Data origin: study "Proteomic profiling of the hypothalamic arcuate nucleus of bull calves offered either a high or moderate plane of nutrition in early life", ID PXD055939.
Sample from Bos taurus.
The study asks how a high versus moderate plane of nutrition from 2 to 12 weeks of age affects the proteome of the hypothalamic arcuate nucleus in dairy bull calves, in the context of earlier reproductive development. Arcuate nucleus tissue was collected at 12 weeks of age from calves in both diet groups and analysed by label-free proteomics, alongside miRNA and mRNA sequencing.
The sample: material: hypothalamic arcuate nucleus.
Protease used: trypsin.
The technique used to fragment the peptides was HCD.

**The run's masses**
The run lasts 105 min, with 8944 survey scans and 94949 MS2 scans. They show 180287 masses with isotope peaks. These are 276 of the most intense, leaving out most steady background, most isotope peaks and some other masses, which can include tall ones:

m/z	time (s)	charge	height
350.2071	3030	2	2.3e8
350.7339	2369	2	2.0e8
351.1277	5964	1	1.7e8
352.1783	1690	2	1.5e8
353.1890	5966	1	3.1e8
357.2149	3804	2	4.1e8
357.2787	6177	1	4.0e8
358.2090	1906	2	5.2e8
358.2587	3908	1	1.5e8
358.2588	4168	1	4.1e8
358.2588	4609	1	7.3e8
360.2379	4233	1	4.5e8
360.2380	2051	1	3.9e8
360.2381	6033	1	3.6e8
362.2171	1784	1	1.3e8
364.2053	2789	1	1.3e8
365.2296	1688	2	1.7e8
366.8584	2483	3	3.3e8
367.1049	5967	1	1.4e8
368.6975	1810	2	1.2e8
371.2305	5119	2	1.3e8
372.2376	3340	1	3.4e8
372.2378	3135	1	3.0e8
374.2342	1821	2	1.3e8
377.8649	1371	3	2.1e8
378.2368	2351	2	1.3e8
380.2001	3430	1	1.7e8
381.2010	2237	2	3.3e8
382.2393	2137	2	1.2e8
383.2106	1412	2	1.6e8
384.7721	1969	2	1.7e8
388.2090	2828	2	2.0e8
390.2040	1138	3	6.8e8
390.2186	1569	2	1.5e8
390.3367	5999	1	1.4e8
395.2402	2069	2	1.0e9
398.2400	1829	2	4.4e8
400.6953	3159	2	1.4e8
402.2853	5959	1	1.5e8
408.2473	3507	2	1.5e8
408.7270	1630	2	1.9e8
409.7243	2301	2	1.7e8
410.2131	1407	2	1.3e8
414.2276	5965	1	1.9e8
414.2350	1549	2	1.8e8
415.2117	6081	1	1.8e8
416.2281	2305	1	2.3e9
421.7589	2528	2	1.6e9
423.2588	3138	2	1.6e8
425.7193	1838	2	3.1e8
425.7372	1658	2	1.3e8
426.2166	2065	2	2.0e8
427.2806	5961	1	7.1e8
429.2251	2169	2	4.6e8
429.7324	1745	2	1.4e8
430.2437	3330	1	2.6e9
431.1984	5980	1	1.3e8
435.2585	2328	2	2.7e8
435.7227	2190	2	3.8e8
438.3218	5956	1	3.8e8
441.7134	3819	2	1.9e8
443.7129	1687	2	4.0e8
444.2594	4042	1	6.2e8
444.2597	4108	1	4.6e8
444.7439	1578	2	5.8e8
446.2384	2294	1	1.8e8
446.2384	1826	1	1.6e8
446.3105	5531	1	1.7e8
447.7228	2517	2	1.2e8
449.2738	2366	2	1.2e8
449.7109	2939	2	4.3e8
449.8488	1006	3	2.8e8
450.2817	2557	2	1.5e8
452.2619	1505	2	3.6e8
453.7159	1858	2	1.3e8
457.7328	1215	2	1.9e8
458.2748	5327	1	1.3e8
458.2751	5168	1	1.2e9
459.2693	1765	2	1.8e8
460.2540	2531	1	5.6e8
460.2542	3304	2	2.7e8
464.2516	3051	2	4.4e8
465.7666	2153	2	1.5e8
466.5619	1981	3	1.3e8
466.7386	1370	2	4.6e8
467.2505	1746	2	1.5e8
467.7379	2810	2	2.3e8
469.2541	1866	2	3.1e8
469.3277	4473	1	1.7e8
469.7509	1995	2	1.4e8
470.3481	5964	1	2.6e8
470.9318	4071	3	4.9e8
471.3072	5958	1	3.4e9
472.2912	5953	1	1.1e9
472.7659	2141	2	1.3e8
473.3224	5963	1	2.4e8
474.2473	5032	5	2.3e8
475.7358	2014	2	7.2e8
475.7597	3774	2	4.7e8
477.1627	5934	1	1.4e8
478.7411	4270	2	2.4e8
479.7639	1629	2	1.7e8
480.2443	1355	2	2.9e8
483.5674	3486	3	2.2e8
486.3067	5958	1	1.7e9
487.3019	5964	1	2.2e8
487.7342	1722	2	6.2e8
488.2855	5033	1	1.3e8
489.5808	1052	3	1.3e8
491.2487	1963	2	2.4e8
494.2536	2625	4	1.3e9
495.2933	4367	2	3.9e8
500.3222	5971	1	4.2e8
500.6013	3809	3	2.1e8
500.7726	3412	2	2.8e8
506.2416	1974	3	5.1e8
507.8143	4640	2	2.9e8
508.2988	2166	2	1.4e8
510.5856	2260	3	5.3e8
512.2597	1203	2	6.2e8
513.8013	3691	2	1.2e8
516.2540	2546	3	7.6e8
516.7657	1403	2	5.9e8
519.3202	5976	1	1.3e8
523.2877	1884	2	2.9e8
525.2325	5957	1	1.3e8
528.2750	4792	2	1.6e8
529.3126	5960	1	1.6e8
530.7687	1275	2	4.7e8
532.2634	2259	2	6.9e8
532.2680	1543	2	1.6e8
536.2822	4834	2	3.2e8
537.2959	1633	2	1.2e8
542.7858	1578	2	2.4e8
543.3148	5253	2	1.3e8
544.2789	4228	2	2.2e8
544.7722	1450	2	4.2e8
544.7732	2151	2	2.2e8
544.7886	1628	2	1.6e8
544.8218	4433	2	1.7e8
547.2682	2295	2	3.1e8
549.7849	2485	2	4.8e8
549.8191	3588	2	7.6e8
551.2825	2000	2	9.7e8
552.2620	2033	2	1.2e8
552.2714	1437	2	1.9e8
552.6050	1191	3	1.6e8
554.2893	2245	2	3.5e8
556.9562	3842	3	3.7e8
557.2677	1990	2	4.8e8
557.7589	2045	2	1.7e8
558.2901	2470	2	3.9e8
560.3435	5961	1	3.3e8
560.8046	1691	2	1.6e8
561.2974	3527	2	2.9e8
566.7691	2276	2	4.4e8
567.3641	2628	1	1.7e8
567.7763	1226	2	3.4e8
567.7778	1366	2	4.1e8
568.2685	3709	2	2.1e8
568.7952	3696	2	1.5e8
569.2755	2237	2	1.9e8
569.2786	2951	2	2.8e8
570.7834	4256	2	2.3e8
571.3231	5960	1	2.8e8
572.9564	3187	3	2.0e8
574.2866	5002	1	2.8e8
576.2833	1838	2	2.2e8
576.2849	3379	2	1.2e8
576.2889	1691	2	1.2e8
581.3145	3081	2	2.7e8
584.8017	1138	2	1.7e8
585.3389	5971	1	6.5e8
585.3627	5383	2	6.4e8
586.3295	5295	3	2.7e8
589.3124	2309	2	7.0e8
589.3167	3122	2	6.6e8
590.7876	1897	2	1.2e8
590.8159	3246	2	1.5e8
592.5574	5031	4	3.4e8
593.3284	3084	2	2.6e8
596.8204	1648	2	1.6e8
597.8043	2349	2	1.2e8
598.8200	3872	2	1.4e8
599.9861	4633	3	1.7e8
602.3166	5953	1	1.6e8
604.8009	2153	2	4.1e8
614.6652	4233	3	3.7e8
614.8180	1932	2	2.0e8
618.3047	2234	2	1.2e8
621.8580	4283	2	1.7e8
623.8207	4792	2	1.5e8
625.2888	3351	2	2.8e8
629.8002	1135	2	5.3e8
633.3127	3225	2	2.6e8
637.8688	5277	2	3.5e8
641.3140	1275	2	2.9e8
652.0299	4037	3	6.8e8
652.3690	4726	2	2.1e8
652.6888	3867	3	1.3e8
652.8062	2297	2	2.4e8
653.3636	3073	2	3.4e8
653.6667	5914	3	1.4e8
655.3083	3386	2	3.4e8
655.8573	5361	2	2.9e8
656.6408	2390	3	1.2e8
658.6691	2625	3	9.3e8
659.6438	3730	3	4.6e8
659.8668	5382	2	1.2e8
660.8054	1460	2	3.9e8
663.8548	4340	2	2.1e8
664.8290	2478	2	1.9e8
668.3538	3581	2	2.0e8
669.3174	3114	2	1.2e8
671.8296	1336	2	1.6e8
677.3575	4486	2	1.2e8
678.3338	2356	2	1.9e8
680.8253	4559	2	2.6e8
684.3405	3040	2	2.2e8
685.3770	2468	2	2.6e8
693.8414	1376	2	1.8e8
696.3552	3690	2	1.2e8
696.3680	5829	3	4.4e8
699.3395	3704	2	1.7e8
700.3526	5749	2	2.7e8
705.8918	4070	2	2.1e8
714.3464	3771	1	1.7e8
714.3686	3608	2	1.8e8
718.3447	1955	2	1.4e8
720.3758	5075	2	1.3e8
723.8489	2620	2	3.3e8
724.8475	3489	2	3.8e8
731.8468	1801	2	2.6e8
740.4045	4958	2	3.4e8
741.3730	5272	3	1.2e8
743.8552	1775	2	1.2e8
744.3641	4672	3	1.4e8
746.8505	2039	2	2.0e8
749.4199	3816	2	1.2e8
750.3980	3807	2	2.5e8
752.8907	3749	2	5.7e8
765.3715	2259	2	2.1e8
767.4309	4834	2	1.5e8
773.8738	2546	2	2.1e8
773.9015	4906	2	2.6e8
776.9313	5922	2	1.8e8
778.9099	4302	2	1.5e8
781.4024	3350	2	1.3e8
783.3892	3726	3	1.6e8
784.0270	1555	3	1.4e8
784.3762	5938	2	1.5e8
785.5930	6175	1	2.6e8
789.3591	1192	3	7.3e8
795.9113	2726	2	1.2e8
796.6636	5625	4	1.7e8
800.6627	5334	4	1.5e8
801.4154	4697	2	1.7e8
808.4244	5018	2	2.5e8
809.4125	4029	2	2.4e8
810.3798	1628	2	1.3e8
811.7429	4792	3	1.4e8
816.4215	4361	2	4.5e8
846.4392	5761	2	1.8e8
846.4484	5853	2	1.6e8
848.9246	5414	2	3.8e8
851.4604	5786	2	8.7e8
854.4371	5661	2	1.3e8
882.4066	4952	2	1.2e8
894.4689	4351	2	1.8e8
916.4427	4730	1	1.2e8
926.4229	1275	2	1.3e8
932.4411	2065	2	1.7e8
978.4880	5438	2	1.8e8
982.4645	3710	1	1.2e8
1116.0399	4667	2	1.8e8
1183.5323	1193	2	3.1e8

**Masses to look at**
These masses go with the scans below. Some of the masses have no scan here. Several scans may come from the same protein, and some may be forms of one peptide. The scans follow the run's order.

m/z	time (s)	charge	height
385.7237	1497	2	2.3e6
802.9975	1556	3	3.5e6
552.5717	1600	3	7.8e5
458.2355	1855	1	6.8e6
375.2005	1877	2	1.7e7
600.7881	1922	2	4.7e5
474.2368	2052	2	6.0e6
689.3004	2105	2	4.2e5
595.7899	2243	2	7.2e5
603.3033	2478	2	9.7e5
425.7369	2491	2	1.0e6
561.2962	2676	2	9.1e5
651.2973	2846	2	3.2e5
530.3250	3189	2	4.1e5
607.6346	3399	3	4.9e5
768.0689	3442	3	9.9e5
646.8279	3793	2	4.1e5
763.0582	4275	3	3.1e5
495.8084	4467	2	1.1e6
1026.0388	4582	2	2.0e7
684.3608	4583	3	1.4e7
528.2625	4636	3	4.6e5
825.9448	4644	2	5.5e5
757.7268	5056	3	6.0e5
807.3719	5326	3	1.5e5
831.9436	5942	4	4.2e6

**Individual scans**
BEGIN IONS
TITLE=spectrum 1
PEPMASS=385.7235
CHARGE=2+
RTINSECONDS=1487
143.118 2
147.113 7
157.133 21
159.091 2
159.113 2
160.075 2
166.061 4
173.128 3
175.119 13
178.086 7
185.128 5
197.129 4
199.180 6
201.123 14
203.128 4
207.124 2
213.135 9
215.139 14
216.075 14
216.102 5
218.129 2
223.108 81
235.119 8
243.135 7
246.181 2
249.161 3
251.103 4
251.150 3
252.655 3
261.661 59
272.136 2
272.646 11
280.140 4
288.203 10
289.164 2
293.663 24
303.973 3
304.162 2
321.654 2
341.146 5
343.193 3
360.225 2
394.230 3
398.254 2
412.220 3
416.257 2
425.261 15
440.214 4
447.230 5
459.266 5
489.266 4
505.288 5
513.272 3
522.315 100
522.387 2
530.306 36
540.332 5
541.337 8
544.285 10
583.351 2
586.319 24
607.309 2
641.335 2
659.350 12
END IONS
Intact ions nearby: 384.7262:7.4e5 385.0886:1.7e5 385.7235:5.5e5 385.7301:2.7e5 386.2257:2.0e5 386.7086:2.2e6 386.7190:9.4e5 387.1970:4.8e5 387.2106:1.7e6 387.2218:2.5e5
Interpretation: ALPENVK 90%
Fragment annotation: 147.113 is y1, 246.181 is y2, 360.225 is y3, 489.266 is y4, 586.319 is y5, 293.663 is y5(2+), 185.128 is b2, 607.309 is b6-NH3, 157.133 is a2

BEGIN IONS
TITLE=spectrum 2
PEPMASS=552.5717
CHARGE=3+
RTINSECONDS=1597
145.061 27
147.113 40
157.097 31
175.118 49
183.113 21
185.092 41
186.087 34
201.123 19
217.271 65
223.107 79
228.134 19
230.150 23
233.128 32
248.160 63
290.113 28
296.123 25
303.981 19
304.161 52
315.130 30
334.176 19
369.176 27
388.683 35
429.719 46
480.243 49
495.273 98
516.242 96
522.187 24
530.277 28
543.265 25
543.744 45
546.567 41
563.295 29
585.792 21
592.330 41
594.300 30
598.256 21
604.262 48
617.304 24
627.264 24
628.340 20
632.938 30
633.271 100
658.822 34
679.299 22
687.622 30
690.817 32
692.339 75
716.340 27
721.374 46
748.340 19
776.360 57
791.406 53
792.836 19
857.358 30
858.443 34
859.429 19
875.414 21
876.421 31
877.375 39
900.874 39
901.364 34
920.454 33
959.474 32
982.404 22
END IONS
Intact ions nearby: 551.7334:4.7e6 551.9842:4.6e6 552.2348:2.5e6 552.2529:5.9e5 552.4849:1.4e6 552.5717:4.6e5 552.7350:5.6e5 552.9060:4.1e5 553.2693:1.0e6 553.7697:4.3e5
Interpretation: C[+57.0215]DM[+15.9949]EDERVISTER 90%
Fragment annotation: 175.118 is y1, 304.161 is y2, 495.273 is y8(2+), 617.304 is y10(2+), 690.817 is y11(2+), 748.340 is y12(2+), 658.822 is y11-CH4SO(2+), 716.340 is y12-CH4SO(2+), 546.567 is p-H2O(3+)

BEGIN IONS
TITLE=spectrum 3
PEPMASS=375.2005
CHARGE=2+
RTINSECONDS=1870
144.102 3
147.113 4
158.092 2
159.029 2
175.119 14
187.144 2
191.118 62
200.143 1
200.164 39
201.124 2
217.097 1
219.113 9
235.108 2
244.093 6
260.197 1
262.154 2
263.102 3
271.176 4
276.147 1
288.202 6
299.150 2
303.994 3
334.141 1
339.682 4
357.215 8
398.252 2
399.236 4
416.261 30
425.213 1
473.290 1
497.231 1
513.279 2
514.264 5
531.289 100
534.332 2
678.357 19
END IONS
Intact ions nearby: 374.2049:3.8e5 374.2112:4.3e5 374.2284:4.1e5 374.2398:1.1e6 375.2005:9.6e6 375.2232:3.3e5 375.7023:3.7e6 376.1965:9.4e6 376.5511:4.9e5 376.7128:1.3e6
Interpretation: FADGALR 45%; AFDALGR 25%; AFDGALR 15%
Fragment annotation, taking the likeliest candidate: 175.119 is y1, 288.202 is y2, 416.261 is y4, 531.289 is y5, 219.113 is b2, 334.141 is b3, 158.092 is y1-NH3, 271.176 is y2-NH3, 398.252 is y4-H2O, 399.236 is y4-NH3, 513.279 is y5-H2O, 514.264 is y5-NH3, 191.118 is a2, 244.093 is int. ADG

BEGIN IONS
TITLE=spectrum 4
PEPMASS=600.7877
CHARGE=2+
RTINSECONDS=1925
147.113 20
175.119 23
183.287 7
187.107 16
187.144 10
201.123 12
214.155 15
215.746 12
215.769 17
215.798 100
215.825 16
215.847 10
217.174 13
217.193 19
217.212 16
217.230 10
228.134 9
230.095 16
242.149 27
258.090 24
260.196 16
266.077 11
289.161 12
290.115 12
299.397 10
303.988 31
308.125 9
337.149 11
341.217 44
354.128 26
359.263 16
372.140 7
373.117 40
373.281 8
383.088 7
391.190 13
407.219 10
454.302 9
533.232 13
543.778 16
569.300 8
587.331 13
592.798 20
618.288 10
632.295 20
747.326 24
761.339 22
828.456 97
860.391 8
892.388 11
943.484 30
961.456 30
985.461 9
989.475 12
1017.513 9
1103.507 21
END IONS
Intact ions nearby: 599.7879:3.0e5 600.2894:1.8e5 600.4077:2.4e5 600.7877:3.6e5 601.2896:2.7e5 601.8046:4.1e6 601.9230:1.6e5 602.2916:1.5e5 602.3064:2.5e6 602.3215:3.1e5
Interpretation: PC[+57.0215]DPQLVSER 99%
Fragment annotation: 175.119 is y1, 391.190 is y3, 828.456 is y7, 943.484 is y8, 1103.507 is y9, 258.090 is b2, 373.117 is b3, 230.095 is a2, 341.217 is int. QLV

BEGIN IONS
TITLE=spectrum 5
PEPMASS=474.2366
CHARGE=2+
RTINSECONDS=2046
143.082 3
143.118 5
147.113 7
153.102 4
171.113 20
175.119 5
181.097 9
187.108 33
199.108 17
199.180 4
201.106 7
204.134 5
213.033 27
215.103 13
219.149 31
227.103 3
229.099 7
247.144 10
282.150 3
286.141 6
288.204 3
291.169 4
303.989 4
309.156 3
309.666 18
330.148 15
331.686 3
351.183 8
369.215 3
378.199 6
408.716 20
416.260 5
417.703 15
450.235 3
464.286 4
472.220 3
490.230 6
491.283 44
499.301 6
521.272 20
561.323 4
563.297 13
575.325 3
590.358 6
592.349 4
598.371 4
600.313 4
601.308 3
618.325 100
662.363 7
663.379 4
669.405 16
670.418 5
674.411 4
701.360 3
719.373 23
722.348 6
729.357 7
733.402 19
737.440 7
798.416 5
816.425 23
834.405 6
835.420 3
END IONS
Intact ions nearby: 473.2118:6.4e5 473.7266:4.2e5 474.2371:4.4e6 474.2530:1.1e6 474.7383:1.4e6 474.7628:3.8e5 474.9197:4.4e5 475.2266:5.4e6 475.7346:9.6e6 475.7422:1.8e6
Interpretation: MPTPPNYK 99%
Fragment annotation: 147.113 is y1, 521.272 is y4, 618.325 is y5, 309.666 is y5(2+), 719.373 is y6, 816.425 is y7, 408.716 is y7(2+), 229.099 is b2, 330.148 is b3, 701.360 is y6-H2O, 351.183 is y6-H2O(2+), 798.416 is y7-H2O, 201.106 is a2, 309.156 is int. PPN, 472.220 is int. PPNY

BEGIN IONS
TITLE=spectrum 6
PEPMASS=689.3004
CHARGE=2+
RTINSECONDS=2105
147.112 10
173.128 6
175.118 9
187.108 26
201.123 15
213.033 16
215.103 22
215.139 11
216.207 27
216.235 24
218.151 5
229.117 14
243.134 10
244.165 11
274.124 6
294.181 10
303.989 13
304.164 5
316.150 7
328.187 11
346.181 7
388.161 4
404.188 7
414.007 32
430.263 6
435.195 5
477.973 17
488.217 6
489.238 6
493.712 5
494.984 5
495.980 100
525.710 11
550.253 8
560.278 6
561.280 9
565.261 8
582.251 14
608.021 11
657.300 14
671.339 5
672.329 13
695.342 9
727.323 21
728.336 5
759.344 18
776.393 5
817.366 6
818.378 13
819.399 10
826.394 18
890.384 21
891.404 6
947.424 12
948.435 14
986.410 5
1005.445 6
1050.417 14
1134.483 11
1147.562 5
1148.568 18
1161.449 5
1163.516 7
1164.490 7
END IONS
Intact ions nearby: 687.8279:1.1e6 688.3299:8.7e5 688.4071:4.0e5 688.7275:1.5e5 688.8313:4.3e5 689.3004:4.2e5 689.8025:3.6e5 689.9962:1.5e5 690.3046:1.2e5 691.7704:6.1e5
Interpretation: DVLC[+57.0215]MGHAEM[+15.9949]AK 99%
Fragment annotation: 147.112 is y1, 218.151 is y2, 565.261 is y5, 759.344 is y7, 890.384 is y8, 1050.417 is y9, 525.710 is y9(2+), 1163.516 is y10, 582.251 is y10(2+), 215.103 is b2, 328.187 is b3, 488.217 is b4, 201.123 is y2-NH3, 695.342 is y7-CH4SO, 986.410 is y9-CH4SO, 493.712 is y9-CH4SO(2+), 550.253 is y10-CH4SO(2+), 187.108 is a2, 657.300 is p-CH4SO(2+)

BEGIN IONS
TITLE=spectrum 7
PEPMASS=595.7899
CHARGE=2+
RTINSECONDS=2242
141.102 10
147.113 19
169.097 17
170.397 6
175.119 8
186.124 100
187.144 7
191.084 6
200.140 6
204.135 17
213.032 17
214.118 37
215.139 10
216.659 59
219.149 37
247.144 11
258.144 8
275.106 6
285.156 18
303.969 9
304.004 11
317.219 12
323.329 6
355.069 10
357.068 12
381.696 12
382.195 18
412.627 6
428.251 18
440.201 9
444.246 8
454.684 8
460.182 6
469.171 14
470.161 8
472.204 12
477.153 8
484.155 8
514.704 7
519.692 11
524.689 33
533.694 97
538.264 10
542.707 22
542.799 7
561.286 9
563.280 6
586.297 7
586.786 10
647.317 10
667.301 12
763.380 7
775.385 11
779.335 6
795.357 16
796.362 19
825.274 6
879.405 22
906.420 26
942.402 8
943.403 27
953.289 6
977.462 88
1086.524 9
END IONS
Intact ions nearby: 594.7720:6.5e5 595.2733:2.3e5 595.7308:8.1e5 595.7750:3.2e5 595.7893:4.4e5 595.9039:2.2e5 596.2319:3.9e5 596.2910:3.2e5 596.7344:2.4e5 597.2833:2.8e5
Interpretation: NVAMQEELEK 99%
Fragment annotation: 147.113 is y1, 647.317 is y5, 775.385 is y6, 906.420 is y7, 977.462 is y8, 214.118 is b2, 285.156 is b3, 258.144 is y2-H2O, 186.124 is a2, 586.786 is p-H2O(2+), 460.182 is int. AMQE

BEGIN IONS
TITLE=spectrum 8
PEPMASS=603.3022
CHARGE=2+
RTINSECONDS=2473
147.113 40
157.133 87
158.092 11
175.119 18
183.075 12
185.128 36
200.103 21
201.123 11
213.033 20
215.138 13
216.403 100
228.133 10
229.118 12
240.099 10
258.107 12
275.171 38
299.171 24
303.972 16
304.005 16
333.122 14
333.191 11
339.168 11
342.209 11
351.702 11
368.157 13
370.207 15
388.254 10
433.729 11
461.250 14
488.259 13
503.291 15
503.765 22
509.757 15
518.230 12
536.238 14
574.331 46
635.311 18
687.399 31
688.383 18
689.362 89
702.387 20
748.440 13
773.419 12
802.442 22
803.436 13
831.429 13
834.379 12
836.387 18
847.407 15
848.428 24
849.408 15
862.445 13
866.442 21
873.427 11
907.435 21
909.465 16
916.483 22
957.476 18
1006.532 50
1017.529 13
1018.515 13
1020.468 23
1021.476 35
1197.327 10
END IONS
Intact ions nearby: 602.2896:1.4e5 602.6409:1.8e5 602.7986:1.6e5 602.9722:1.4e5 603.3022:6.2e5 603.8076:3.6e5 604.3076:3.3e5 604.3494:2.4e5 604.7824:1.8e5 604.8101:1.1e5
Interpretation: AINAM[+15.9949]PTSAWK 99%
Fragment annotation: 147.113 is y1, 333.191 is y2, 689.362 is y6, 836.387 is y7, 907.435 is y8, 1021.476 is y9, 185.128 is b2, 299.171 is b3, 370.207 is b4, 957.476 is y9-CH4SO, 157.133 is a2, 333.122 is int. NAM[+15.9949]

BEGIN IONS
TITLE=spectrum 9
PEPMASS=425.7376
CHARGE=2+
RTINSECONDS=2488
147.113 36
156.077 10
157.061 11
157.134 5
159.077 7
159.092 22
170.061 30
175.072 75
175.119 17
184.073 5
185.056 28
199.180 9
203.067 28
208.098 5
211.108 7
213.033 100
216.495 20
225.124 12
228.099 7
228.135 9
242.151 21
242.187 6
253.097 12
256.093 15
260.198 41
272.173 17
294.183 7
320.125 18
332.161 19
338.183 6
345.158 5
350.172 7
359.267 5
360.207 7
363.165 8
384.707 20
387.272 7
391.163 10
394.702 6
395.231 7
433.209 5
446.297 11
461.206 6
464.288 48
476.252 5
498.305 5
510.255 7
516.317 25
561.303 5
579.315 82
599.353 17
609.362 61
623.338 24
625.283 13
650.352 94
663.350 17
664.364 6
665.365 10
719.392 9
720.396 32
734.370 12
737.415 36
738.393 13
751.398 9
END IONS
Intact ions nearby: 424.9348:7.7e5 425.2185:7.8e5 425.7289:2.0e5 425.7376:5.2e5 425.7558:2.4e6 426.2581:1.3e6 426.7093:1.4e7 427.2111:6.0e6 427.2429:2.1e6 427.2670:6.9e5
Interpretation: VQIDTFK 90%
Fragment annotation: 147.113 is y1, 294.183 is y2, 395.231 is y3, 510.255 is y4, 623.338 is y5, 751.398 is y6, 228.135 is b2, 734.370 is y6-NH3, 211.108 is b2-NH3

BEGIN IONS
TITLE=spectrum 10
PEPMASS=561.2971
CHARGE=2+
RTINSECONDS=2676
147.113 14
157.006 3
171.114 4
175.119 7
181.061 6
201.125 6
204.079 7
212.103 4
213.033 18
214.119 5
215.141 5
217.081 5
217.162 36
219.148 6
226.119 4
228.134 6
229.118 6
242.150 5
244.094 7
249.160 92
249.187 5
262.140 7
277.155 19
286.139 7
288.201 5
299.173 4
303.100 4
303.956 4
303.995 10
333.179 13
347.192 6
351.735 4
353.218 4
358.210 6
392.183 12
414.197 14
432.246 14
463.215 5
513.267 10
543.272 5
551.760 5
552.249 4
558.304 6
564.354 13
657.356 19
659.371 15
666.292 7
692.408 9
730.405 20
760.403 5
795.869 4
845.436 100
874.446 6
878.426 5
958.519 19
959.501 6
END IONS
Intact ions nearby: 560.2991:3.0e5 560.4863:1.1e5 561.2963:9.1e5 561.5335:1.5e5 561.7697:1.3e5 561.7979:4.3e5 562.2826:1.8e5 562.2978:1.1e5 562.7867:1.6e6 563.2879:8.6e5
Interpretation: YLDAVQVADK 99%
Fragment annotation: 147.113 is y1, 262.140 is y2, 333.179 is y3, 432.246 is y4, 659.371 is y6, 730.405 is y7, 845.436 is y8, 958.519 is y9, 277.155 is b2, 392.183 is b3, 463.215 is b4, 543.272 is y5-NH3, 249.160 is a2, 171.114 is int. AV, 201.125 is int. LD-CO, 228.134 is int. VQ, 229.118 is int. LD, 286.139 is int. DAV, 299.173 is int. AVQ, 414.197 is int. DAVQ

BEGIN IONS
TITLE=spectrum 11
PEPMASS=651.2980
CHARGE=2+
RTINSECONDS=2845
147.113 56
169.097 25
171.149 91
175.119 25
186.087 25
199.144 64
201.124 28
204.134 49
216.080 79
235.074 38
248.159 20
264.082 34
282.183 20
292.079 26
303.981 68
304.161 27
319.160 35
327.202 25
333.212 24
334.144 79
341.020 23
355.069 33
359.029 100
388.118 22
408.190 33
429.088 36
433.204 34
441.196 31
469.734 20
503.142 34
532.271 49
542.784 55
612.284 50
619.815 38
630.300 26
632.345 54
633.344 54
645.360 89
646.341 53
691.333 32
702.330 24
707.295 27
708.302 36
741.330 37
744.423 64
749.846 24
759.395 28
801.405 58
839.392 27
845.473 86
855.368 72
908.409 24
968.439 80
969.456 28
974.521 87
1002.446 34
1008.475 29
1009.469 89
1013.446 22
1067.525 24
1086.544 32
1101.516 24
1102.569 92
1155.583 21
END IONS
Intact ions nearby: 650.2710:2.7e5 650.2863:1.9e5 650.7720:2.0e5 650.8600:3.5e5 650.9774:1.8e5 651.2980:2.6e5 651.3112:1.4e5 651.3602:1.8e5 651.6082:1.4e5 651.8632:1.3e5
Interpretation: M[+15.9949]SVLNEGFC[+57.0215]TK 99%
Fragment annotation: 147.113 is y1, 248.159 is y2, 408.190 is y3, 612.284 is y5, 741.330 is y6, 855.368 is y7, 968.439 is y8, 1067.525 is y9, 235.074 is b2, 334.144 is b3
Apparently also in the isolation window: VVQETVLVEER, charge 2, m/z 650.86; its peaks: 175.119 is y1, 199.144 is b2, 304.161 is y2, 327.202 is b3, 433.204 is y3, 532.271 is y4, 645.360 is y5, 744.423 is y6, 845.473 is y7, 974.521 is y8, 1102.569 is y9

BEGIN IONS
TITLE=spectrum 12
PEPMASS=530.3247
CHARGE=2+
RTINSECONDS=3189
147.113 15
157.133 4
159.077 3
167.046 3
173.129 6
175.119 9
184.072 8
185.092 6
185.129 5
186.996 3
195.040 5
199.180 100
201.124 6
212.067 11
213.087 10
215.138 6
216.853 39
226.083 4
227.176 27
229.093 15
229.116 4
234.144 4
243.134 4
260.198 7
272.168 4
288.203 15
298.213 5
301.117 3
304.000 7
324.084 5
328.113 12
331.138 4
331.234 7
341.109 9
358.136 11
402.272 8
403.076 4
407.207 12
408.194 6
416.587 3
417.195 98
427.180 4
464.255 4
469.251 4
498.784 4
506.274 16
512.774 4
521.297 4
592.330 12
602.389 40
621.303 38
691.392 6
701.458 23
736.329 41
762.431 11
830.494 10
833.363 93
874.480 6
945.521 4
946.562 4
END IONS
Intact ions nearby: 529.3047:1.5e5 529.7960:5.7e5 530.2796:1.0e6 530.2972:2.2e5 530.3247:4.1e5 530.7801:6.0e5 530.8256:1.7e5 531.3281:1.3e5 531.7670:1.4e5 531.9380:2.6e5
Interpretation: ILAAVASSISK 99%
Fragment annotation: 147.113 is y1, 234.144 is y2, 521.297 is y5, 592.330 is y6, 691.392 is y7, 762.431 is y8, 946.562 is y10, 227.176 is b2, 298.213 is b3, 199.180 is a2

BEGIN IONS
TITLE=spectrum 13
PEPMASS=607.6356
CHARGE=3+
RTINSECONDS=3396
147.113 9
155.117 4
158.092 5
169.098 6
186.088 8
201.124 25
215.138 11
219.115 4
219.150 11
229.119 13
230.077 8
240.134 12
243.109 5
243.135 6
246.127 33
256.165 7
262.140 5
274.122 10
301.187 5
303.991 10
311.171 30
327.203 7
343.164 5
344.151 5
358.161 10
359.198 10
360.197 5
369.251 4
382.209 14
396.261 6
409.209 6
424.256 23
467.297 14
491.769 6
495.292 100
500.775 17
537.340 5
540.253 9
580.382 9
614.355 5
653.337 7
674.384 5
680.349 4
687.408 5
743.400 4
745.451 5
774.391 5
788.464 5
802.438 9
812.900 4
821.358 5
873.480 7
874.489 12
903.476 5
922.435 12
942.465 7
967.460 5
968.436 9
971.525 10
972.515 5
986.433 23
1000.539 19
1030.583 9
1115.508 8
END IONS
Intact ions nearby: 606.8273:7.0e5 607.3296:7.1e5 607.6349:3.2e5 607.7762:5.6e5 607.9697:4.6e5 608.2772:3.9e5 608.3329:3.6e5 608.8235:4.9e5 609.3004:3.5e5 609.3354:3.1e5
Interpretation: C[+57.0215]IMTTVDPDTGVIDRK 90%
Fragment annotation: 147.113 is y1, 687.408 is y6, 788.464 is y7, 903.476 is y8, 1000.539 is y9, 500.775 is y9(2+), 774.391 is y14(2+), 274.122 is b2, 821.358 is b7, 491.769 is y9-H2O(2+), 246.127 is a2

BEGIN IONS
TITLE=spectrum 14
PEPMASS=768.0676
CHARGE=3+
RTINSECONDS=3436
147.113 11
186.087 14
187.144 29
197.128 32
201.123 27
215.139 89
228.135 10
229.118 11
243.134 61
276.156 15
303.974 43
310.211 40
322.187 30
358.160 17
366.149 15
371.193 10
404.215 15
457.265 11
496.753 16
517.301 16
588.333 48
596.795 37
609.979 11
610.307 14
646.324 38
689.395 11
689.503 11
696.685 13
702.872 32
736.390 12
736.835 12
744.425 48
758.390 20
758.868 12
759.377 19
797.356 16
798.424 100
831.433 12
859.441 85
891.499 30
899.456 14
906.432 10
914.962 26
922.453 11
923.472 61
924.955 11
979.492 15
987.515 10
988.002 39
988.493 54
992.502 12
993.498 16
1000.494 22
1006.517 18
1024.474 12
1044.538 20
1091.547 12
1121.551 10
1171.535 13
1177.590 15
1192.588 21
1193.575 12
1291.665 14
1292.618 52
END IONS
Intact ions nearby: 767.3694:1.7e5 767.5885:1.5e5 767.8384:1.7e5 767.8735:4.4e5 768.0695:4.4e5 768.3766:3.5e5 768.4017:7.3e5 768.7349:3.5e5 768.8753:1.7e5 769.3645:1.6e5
Interpretation: LTLEQGQQLVAEGHPGAGQAAAR 99%
Fragment annotation: 798.424 is y9, 992.502 is y11, 496.753 is y11(2+), 1121.551 is y12, 1192.588 is y13, 596.795 is y13(2+), 1291.665 is y14, 646.324 is y14(2+), 702.872 is y15(2+), 859.441 is y18(2+), 923.472 is y19(2+), 988.002 is y20(2+), 1044.538 is y21(2+), 215.139 is b2, 457.265 is b4, 993.498 is b20(2+), 758.390 is y16-NH3(2+), 914.962 is y19-NH3(2+), 979.492 is y20-NH3(2+), 197.128 is b2-H2O, 310.211 is b3-H2O, 187.144 is a2, 186.087 is int. QG, 371.193 is int. LEQ
Apparently also in the isolation window: IEDGNDFGVAIQEK, charge 2, m/z 767.87; its peaks: 147.113 is y1, 243.134 is b2, 276.156 is y2, 358.160 is b3, 404.215 is y3, 517.301 is y4, 588.333 is y5, 744.425 is y7, 891.499 is y8, 1006.517 is y9, 1177.590 is y11, 1292.618 is y12

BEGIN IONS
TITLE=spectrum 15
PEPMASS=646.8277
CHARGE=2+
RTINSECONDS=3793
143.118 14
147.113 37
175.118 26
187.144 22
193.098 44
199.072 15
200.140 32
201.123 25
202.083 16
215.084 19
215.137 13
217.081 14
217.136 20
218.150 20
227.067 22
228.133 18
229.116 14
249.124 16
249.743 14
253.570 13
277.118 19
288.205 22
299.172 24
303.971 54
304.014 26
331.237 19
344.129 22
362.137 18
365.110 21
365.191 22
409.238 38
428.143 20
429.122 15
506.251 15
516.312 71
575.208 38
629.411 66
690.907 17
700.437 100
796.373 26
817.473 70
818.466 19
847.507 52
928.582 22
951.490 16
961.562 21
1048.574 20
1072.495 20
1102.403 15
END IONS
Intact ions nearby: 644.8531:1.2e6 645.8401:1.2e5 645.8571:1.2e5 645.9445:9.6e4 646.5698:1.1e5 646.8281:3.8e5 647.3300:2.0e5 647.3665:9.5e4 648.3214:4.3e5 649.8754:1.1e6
Interpretation: EDSNFALGQLAK 99%
Fragment annotation: 147.113 is y1, 218.150 is y2, 331.237 is y3, 516.312 is y5, 700.437 is y7, 847.507 is y8, 961.562 is y9, 1048.574 is y10, 200.140 is y2-H2O, 201.123 is y2-NH3, 227.067 is b2-H2O, 428.143 is b4-H2O, 429.122 is b4-NH3, 575.208 is b5-H2O, 217.081 is a2, 299.172 is int. LGQ

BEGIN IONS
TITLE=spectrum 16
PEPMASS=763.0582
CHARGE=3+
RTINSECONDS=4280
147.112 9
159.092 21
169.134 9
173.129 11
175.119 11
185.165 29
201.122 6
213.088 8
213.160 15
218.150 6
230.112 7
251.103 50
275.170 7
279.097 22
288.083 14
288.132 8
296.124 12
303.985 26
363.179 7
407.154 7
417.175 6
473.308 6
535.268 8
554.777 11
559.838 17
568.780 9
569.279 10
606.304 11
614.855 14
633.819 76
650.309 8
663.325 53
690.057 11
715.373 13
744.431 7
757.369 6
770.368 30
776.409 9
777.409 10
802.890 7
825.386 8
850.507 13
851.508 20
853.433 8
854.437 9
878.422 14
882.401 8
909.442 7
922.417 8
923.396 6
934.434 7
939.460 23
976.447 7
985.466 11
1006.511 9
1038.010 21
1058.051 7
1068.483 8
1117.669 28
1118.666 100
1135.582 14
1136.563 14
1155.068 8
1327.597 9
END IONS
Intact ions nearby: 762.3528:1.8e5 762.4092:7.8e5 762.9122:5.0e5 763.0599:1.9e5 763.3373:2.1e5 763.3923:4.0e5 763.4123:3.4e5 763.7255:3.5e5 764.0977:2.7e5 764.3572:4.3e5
Interpretation: VIPSIQHM[+15.9949]ETPVYLGATAGMR 99%
Fragment annotation: 175.119 is y1, 363.179 is y3, 535.268 is y5, 606.304 is y6, 663.325 is y7, 776.409 is y8, 939.460 is y9, 1135.582 is y11, 825.386 is y15(2+), 1038.010 is y19(2+), 213.160 is b2, 185.165 is a2, 230.112 is int. GAT
Apparently also in the isolation window: DYQPGITYIVVQK, charge 2, m/z 762.41; its peaks: 147.112 is y1, 275.170 is y2, 279.097 is b2, 407.154 is b3, 473.308 is y4, 850.507 is y7, 1117.669 is y10

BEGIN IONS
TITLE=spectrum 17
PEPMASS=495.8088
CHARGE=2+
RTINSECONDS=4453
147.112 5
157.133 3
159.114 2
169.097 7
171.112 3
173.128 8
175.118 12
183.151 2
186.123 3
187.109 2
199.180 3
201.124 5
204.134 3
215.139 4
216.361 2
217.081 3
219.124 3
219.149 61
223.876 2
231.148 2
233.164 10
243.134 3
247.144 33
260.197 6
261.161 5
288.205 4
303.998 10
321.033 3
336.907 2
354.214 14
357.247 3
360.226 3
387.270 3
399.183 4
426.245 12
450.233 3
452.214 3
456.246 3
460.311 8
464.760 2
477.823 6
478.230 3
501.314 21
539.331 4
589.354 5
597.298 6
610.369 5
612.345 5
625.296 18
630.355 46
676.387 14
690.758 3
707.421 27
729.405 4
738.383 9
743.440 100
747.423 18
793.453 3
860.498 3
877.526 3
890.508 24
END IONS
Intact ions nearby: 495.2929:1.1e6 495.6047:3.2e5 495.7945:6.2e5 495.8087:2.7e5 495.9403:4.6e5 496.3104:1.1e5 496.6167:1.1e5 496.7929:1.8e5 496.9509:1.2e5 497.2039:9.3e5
Interpretation: LGLPALPGPR 90%
Fragment annotation: 175.118 is y1, 426.245 is y4, 539.331 is y5, 610.369 is y6, 707.421 is y7, 354.214 is y7(2+), 877.526 is y9, 171.112 is b2, 860.498 is y9-NH3
Apparently also in the isolation window: VFLENVIR, charge 2, m/z 495.29; its peaks: 247.144 is b2, 288.205 is y2, 360.226 is b3, 387.270 is y3, 501.314 is y4, 630.355 is y5, 743.440 is y6, 890.508 is y7

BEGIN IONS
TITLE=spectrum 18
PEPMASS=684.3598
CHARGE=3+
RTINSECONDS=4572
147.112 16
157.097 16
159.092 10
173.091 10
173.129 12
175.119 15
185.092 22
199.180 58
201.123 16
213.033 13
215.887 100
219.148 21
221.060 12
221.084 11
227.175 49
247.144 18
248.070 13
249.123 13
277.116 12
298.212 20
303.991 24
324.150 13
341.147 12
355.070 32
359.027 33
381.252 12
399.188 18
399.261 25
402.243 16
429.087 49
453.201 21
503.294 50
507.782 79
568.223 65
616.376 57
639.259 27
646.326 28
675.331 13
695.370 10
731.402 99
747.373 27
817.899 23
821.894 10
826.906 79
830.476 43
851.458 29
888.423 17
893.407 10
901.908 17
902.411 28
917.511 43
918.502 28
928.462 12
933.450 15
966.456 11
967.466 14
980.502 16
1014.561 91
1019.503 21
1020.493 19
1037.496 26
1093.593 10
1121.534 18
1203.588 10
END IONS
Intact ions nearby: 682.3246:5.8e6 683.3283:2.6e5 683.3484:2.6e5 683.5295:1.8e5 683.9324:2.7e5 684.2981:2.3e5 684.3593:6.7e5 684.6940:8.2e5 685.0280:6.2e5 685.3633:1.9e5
Interpretation: ILATPPEEDAPSVDITNIR 99%
Fragment annotation: 175.119 is y1, 402.243 is y3, 503.294 is y4, 616.376 is y5, 731.402 is y6, 830.476 is y7, 917.511 is y8, 1014.561 is y9, 507.782 is y9(2+), 826.906 is y15(2+), 227.175 is b2, 298.212 is b3, 399.261 is b4, 851.458 is b8, 1037.496 is b10, 817.899 is y15-H2O(2+), 381.252 is b4-H2O, 1019.503 is b10-H2O, 1203.588 is b12-H2O, 199.180 is a2, 157.097 is int. PS-CO, 173.091 is int. AT, 185.092 is int. PS, 399.188 is int. PSVD, 453.201 is int. PPEE, 568.223 is int. PPEED, 639.259 is int. PPEEDA

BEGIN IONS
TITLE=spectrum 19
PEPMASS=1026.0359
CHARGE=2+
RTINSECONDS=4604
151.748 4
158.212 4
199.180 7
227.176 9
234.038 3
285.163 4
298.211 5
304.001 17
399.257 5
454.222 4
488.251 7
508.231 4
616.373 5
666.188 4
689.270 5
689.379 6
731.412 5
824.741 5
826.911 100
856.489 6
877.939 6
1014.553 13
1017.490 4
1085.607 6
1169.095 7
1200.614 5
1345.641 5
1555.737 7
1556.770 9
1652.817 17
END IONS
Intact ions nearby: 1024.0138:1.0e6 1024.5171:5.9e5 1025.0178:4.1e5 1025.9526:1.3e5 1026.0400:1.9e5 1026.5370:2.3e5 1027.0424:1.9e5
The same neutral mass as scan 18, in a different charge state. The peaks in common include scan 18's b2, b3, b4, y5, y6, y9 and y15(2+).
Interpretation: ILATPPEEDAPSVDITNIR 99%
Fragment annotation: 616.373 is y5, 731.412 is y6, 1014.553 is y9, 1085.607 is y10, 1200.614 is y11, 1555.737 is y14, 1652.817 is y15, 826.911 is y15(2+), 227.176 is b2, 298.211 is b3, 399.257 is b4, 199.180 is a2

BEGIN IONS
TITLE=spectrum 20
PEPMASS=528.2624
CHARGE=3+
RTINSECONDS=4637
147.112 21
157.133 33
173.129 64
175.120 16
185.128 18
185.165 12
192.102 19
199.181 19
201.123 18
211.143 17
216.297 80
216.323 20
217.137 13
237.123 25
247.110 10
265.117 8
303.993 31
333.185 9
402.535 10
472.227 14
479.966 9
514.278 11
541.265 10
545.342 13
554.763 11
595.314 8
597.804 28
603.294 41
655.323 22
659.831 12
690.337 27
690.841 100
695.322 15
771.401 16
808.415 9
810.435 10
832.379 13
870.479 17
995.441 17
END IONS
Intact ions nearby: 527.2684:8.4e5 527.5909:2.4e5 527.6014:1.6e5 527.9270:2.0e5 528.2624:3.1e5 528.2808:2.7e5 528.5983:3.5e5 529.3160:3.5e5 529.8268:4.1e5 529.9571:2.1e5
Interpretation: YTLPLYHAMMAGSK 99%
Fragment annotation: 147.112 is y1, 695.322 is y7, 832.379 is y8, 995.441 is y9, 554.763 is y10(2+), 603.294 is y11(2+), 659.831 is y12(2+), 265.117 is b2, 247.110 is b2-H2O, 237.123 is a2

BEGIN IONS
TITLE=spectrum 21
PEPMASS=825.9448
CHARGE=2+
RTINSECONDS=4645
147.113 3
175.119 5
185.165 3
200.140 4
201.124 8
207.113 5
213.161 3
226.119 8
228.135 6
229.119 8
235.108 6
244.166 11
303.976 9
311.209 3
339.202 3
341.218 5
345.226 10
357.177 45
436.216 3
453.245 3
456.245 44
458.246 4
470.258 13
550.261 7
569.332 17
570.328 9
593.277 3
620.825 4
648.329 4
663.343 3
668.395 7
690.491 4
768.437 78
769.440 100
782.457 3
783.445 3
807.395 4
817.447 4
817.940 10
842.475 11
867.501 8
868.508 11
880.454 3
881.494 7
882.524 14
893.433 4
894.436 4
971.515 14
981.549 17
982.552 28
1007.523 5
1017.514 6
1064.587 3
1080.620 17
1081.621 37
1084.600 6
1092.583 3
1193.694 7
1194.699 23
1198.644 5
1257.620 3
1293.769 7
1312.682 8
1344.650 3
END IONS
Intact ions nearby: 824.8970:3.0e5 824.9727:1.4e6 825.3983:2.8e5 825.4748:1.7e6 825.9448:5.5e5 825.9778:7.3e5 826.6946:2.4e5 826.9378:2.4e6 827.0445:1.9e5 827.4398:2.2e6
Interpretation: PGALNNLEAPTIDGLR 90%
Fragment annotation: 175.119 is y1, 345.226 is y3, 842.475 is y8, 971.515 is y9, 1084.600 is y10, 1198.644 is y11, 1312.682 is y12, 226.119 is b3, 339.202 is b4, 453.245 is b5, 880.454 is b9, 648.329 is y12-NH3(2+), 436.216 is b5-NH3, 550.261 is b6-NH3, 663.343 is b7-NH3, 311.209 is a4

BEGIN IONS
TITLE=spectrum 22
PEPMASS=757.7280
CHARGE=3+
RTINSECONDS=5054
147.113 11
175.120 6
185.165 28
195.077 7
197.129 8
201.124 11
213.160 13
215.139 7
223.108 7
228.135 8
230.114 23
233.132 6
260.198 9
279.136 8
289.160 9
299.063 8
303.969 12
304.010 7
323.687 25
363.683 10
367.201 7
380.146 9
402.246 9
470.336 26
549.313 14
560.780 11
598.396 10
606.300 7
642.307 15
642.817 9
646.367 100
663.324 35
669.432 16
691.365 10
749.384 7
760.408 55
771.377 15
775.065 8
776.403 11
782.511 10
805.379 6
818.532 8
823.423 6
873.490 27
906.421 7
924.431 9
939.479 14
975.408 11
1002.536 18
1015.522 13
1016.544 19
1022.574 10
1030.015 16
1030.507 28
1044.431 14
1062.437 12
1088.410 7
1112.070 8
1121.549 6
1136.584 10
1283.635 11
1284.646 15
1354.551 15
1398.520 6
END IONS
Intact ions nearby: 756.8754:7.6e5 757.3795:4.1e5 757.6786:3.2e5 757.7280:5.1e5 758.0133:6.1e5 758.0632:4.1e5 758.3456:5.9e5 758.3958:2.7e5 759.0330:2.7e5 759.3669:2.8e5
Against scan 16, this peptide measures about 15.99 Da lighter. Shared peaks include scan 16's b2, y1, y6, y7, y8 and y9. Shifted by that mass, divided by the ion's charge: that scan's y19(2+) to 1030.015.
Interpretation: VIPSIQHMETPVYLGATAGMR 90%
Fragment annotation: 175.120 is y1, 606.300 is y6, 663.324 is y7, 776.403 is y8, 939.479 is y9, 1030.015 is y19(2+), 213.160 is b2, 1136.584 is b10, 185.165 is a2

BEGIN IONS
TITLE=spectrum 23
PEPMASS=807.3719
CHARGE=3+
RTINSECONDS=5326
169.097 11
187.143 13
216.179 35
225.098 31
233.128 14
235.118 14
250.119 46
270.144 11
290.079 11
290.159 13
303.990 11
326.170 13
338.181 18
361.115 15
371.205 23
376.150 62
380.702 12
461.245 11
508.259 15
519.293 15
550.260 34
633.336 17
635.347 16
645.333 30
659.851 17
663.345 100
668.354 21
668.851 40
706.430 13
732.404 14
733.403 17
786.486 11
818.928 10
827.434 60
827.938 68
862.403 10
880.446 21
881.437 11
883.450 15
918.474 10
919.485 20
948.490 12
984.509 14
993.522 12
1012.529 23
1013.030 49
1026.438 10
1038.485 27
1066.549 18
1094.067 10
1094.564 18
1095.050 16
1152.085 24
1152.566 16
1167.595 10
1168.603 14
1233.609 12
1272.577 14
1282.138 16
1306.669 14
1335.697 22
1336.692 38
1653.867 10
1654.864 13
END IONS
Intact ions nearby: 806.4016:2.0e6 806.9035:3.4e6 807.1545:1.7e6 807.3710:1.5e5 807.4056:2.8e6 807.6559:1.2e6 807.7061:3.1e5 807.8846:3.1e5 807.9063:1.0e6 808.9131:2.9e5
Interpretation: C[+57.0215]EAFGWNAVIVDGHSVEELC[+57.0215]K 60%
Fragment annotation: 1272.577 is y11, 290.079 is b2, 361.115 is b3
Apparently also in the isolation window: HSLPDLPYDYGALEPHINAQIMQLHHSK, charge 4, m/z 806.90; its peaks: 225.098 is b2, 338.181 is b3, 371.205 is y3, 508.259 is y4, 550.260 is b5, 663.345 is b6, 880.446 is y7, 1038.485 is b9, 1306.669 is y11, 1653.867 is y14

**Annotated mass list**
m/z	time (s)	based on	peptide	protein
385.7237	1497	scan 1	ALPENVK	ENTPD1
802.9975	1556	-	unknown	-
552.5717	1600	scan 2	C[+57.0215]DM[+15.9949]EDERVISTER	RAB3C
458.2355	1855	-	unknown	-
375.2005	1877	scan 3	FADGALR (only a guess)	DIS3L2, if the peptide is right
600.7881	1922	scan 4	PC[+57.0215]DPQLVSER	SPTBN2
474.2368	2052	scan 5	MPTPPNYK	TKT
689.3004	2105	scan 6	DVLC[+57.0215]MGHAEM[+15.9949]AK	PGD
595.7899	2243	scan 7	NVAMQEELEK	STAMBP
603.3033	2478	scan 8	AINAM[+15.9949]PTSAWK	AP-B
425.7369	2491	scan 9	VQIDTFK	TFCP2
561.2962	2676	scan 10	YLDAVQVADK	CTNNBL1
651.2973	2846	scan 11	M[+15.9949]SVLNEGFC[+57.0215]TK	ENTPD1
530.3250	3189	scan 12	ILAAVASSISK	a variant or close relative of ENTPD1
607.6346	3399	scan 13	C[+57.0215]IMTTVDPDTGVIDRK	MTARC2
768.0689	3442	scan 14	LTLEQGQQLVAEGHPGAGQAAAR	SPTBN2
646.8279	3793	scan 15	EDSNFALGQLAK	DIS3L2
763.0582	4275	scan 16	VIPSIQHM[+15.9949]ETPVYLGATAGMR	ENTPD1
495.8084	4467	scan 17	LGLPALPGPR	MTARC2
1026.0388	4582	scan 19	ILATPPEEDAPSVDITNIR	TKT
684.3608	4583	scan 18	ILATPPEEDAPSVDITNIR	TKT
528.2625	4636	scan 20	YTLPLYHAMMAGSK	AP-B
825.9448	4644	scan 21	PGALNNLEAPTIDGLR	STAMBP
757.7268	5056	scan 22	VIPSIQHMETPVYLGATAGMR	ENTPD1
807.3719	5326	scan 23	C[+57.0215]EAFGWNAVIVDGHSVEELC[+57.0215]K (uncertain)	TKT, if the peptide is right
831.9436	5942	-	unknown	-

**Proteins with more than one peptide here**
- Scans 1, 11, 12, 16 and 22: 4 peptides of Ectonucleoside triphosphate diphosphohydrolase 1 (ENTPD1, O18956) or of its close relatives.
- Scans 4 and 14: 2 peptides of Spectrin beta chain (SPTBN2, A0AAA9TLS4). These scans cover residues 634-643 and 727-749 of its 2413 residues.
- Scans 5, 18 and 19: 2 peptides of Transketolase (TKT, Q6B855). These scans cover residues 284-310 of its 623 residues. Scan 23 may belong here too.
- Scans 7 and 21: 2 peptides of STAM-binding protein (STAMBP, F6PXF3). These scans cover residues 157-166 and 261-276 of its 445 residues.
- Scans 8 and 20: 2 peptides of Aminopeptidase B (AP-B, A2T1U6). These scans cover residues 519-529 and 601-614 of its 648 residues.
- Scans 13 and 17: 2 peptides of Mitochondrial amidoxime reducing component 2 (MTARC2, Q1LZH1). These scans cover residues 12-21 and 272-287 of its 336 residues.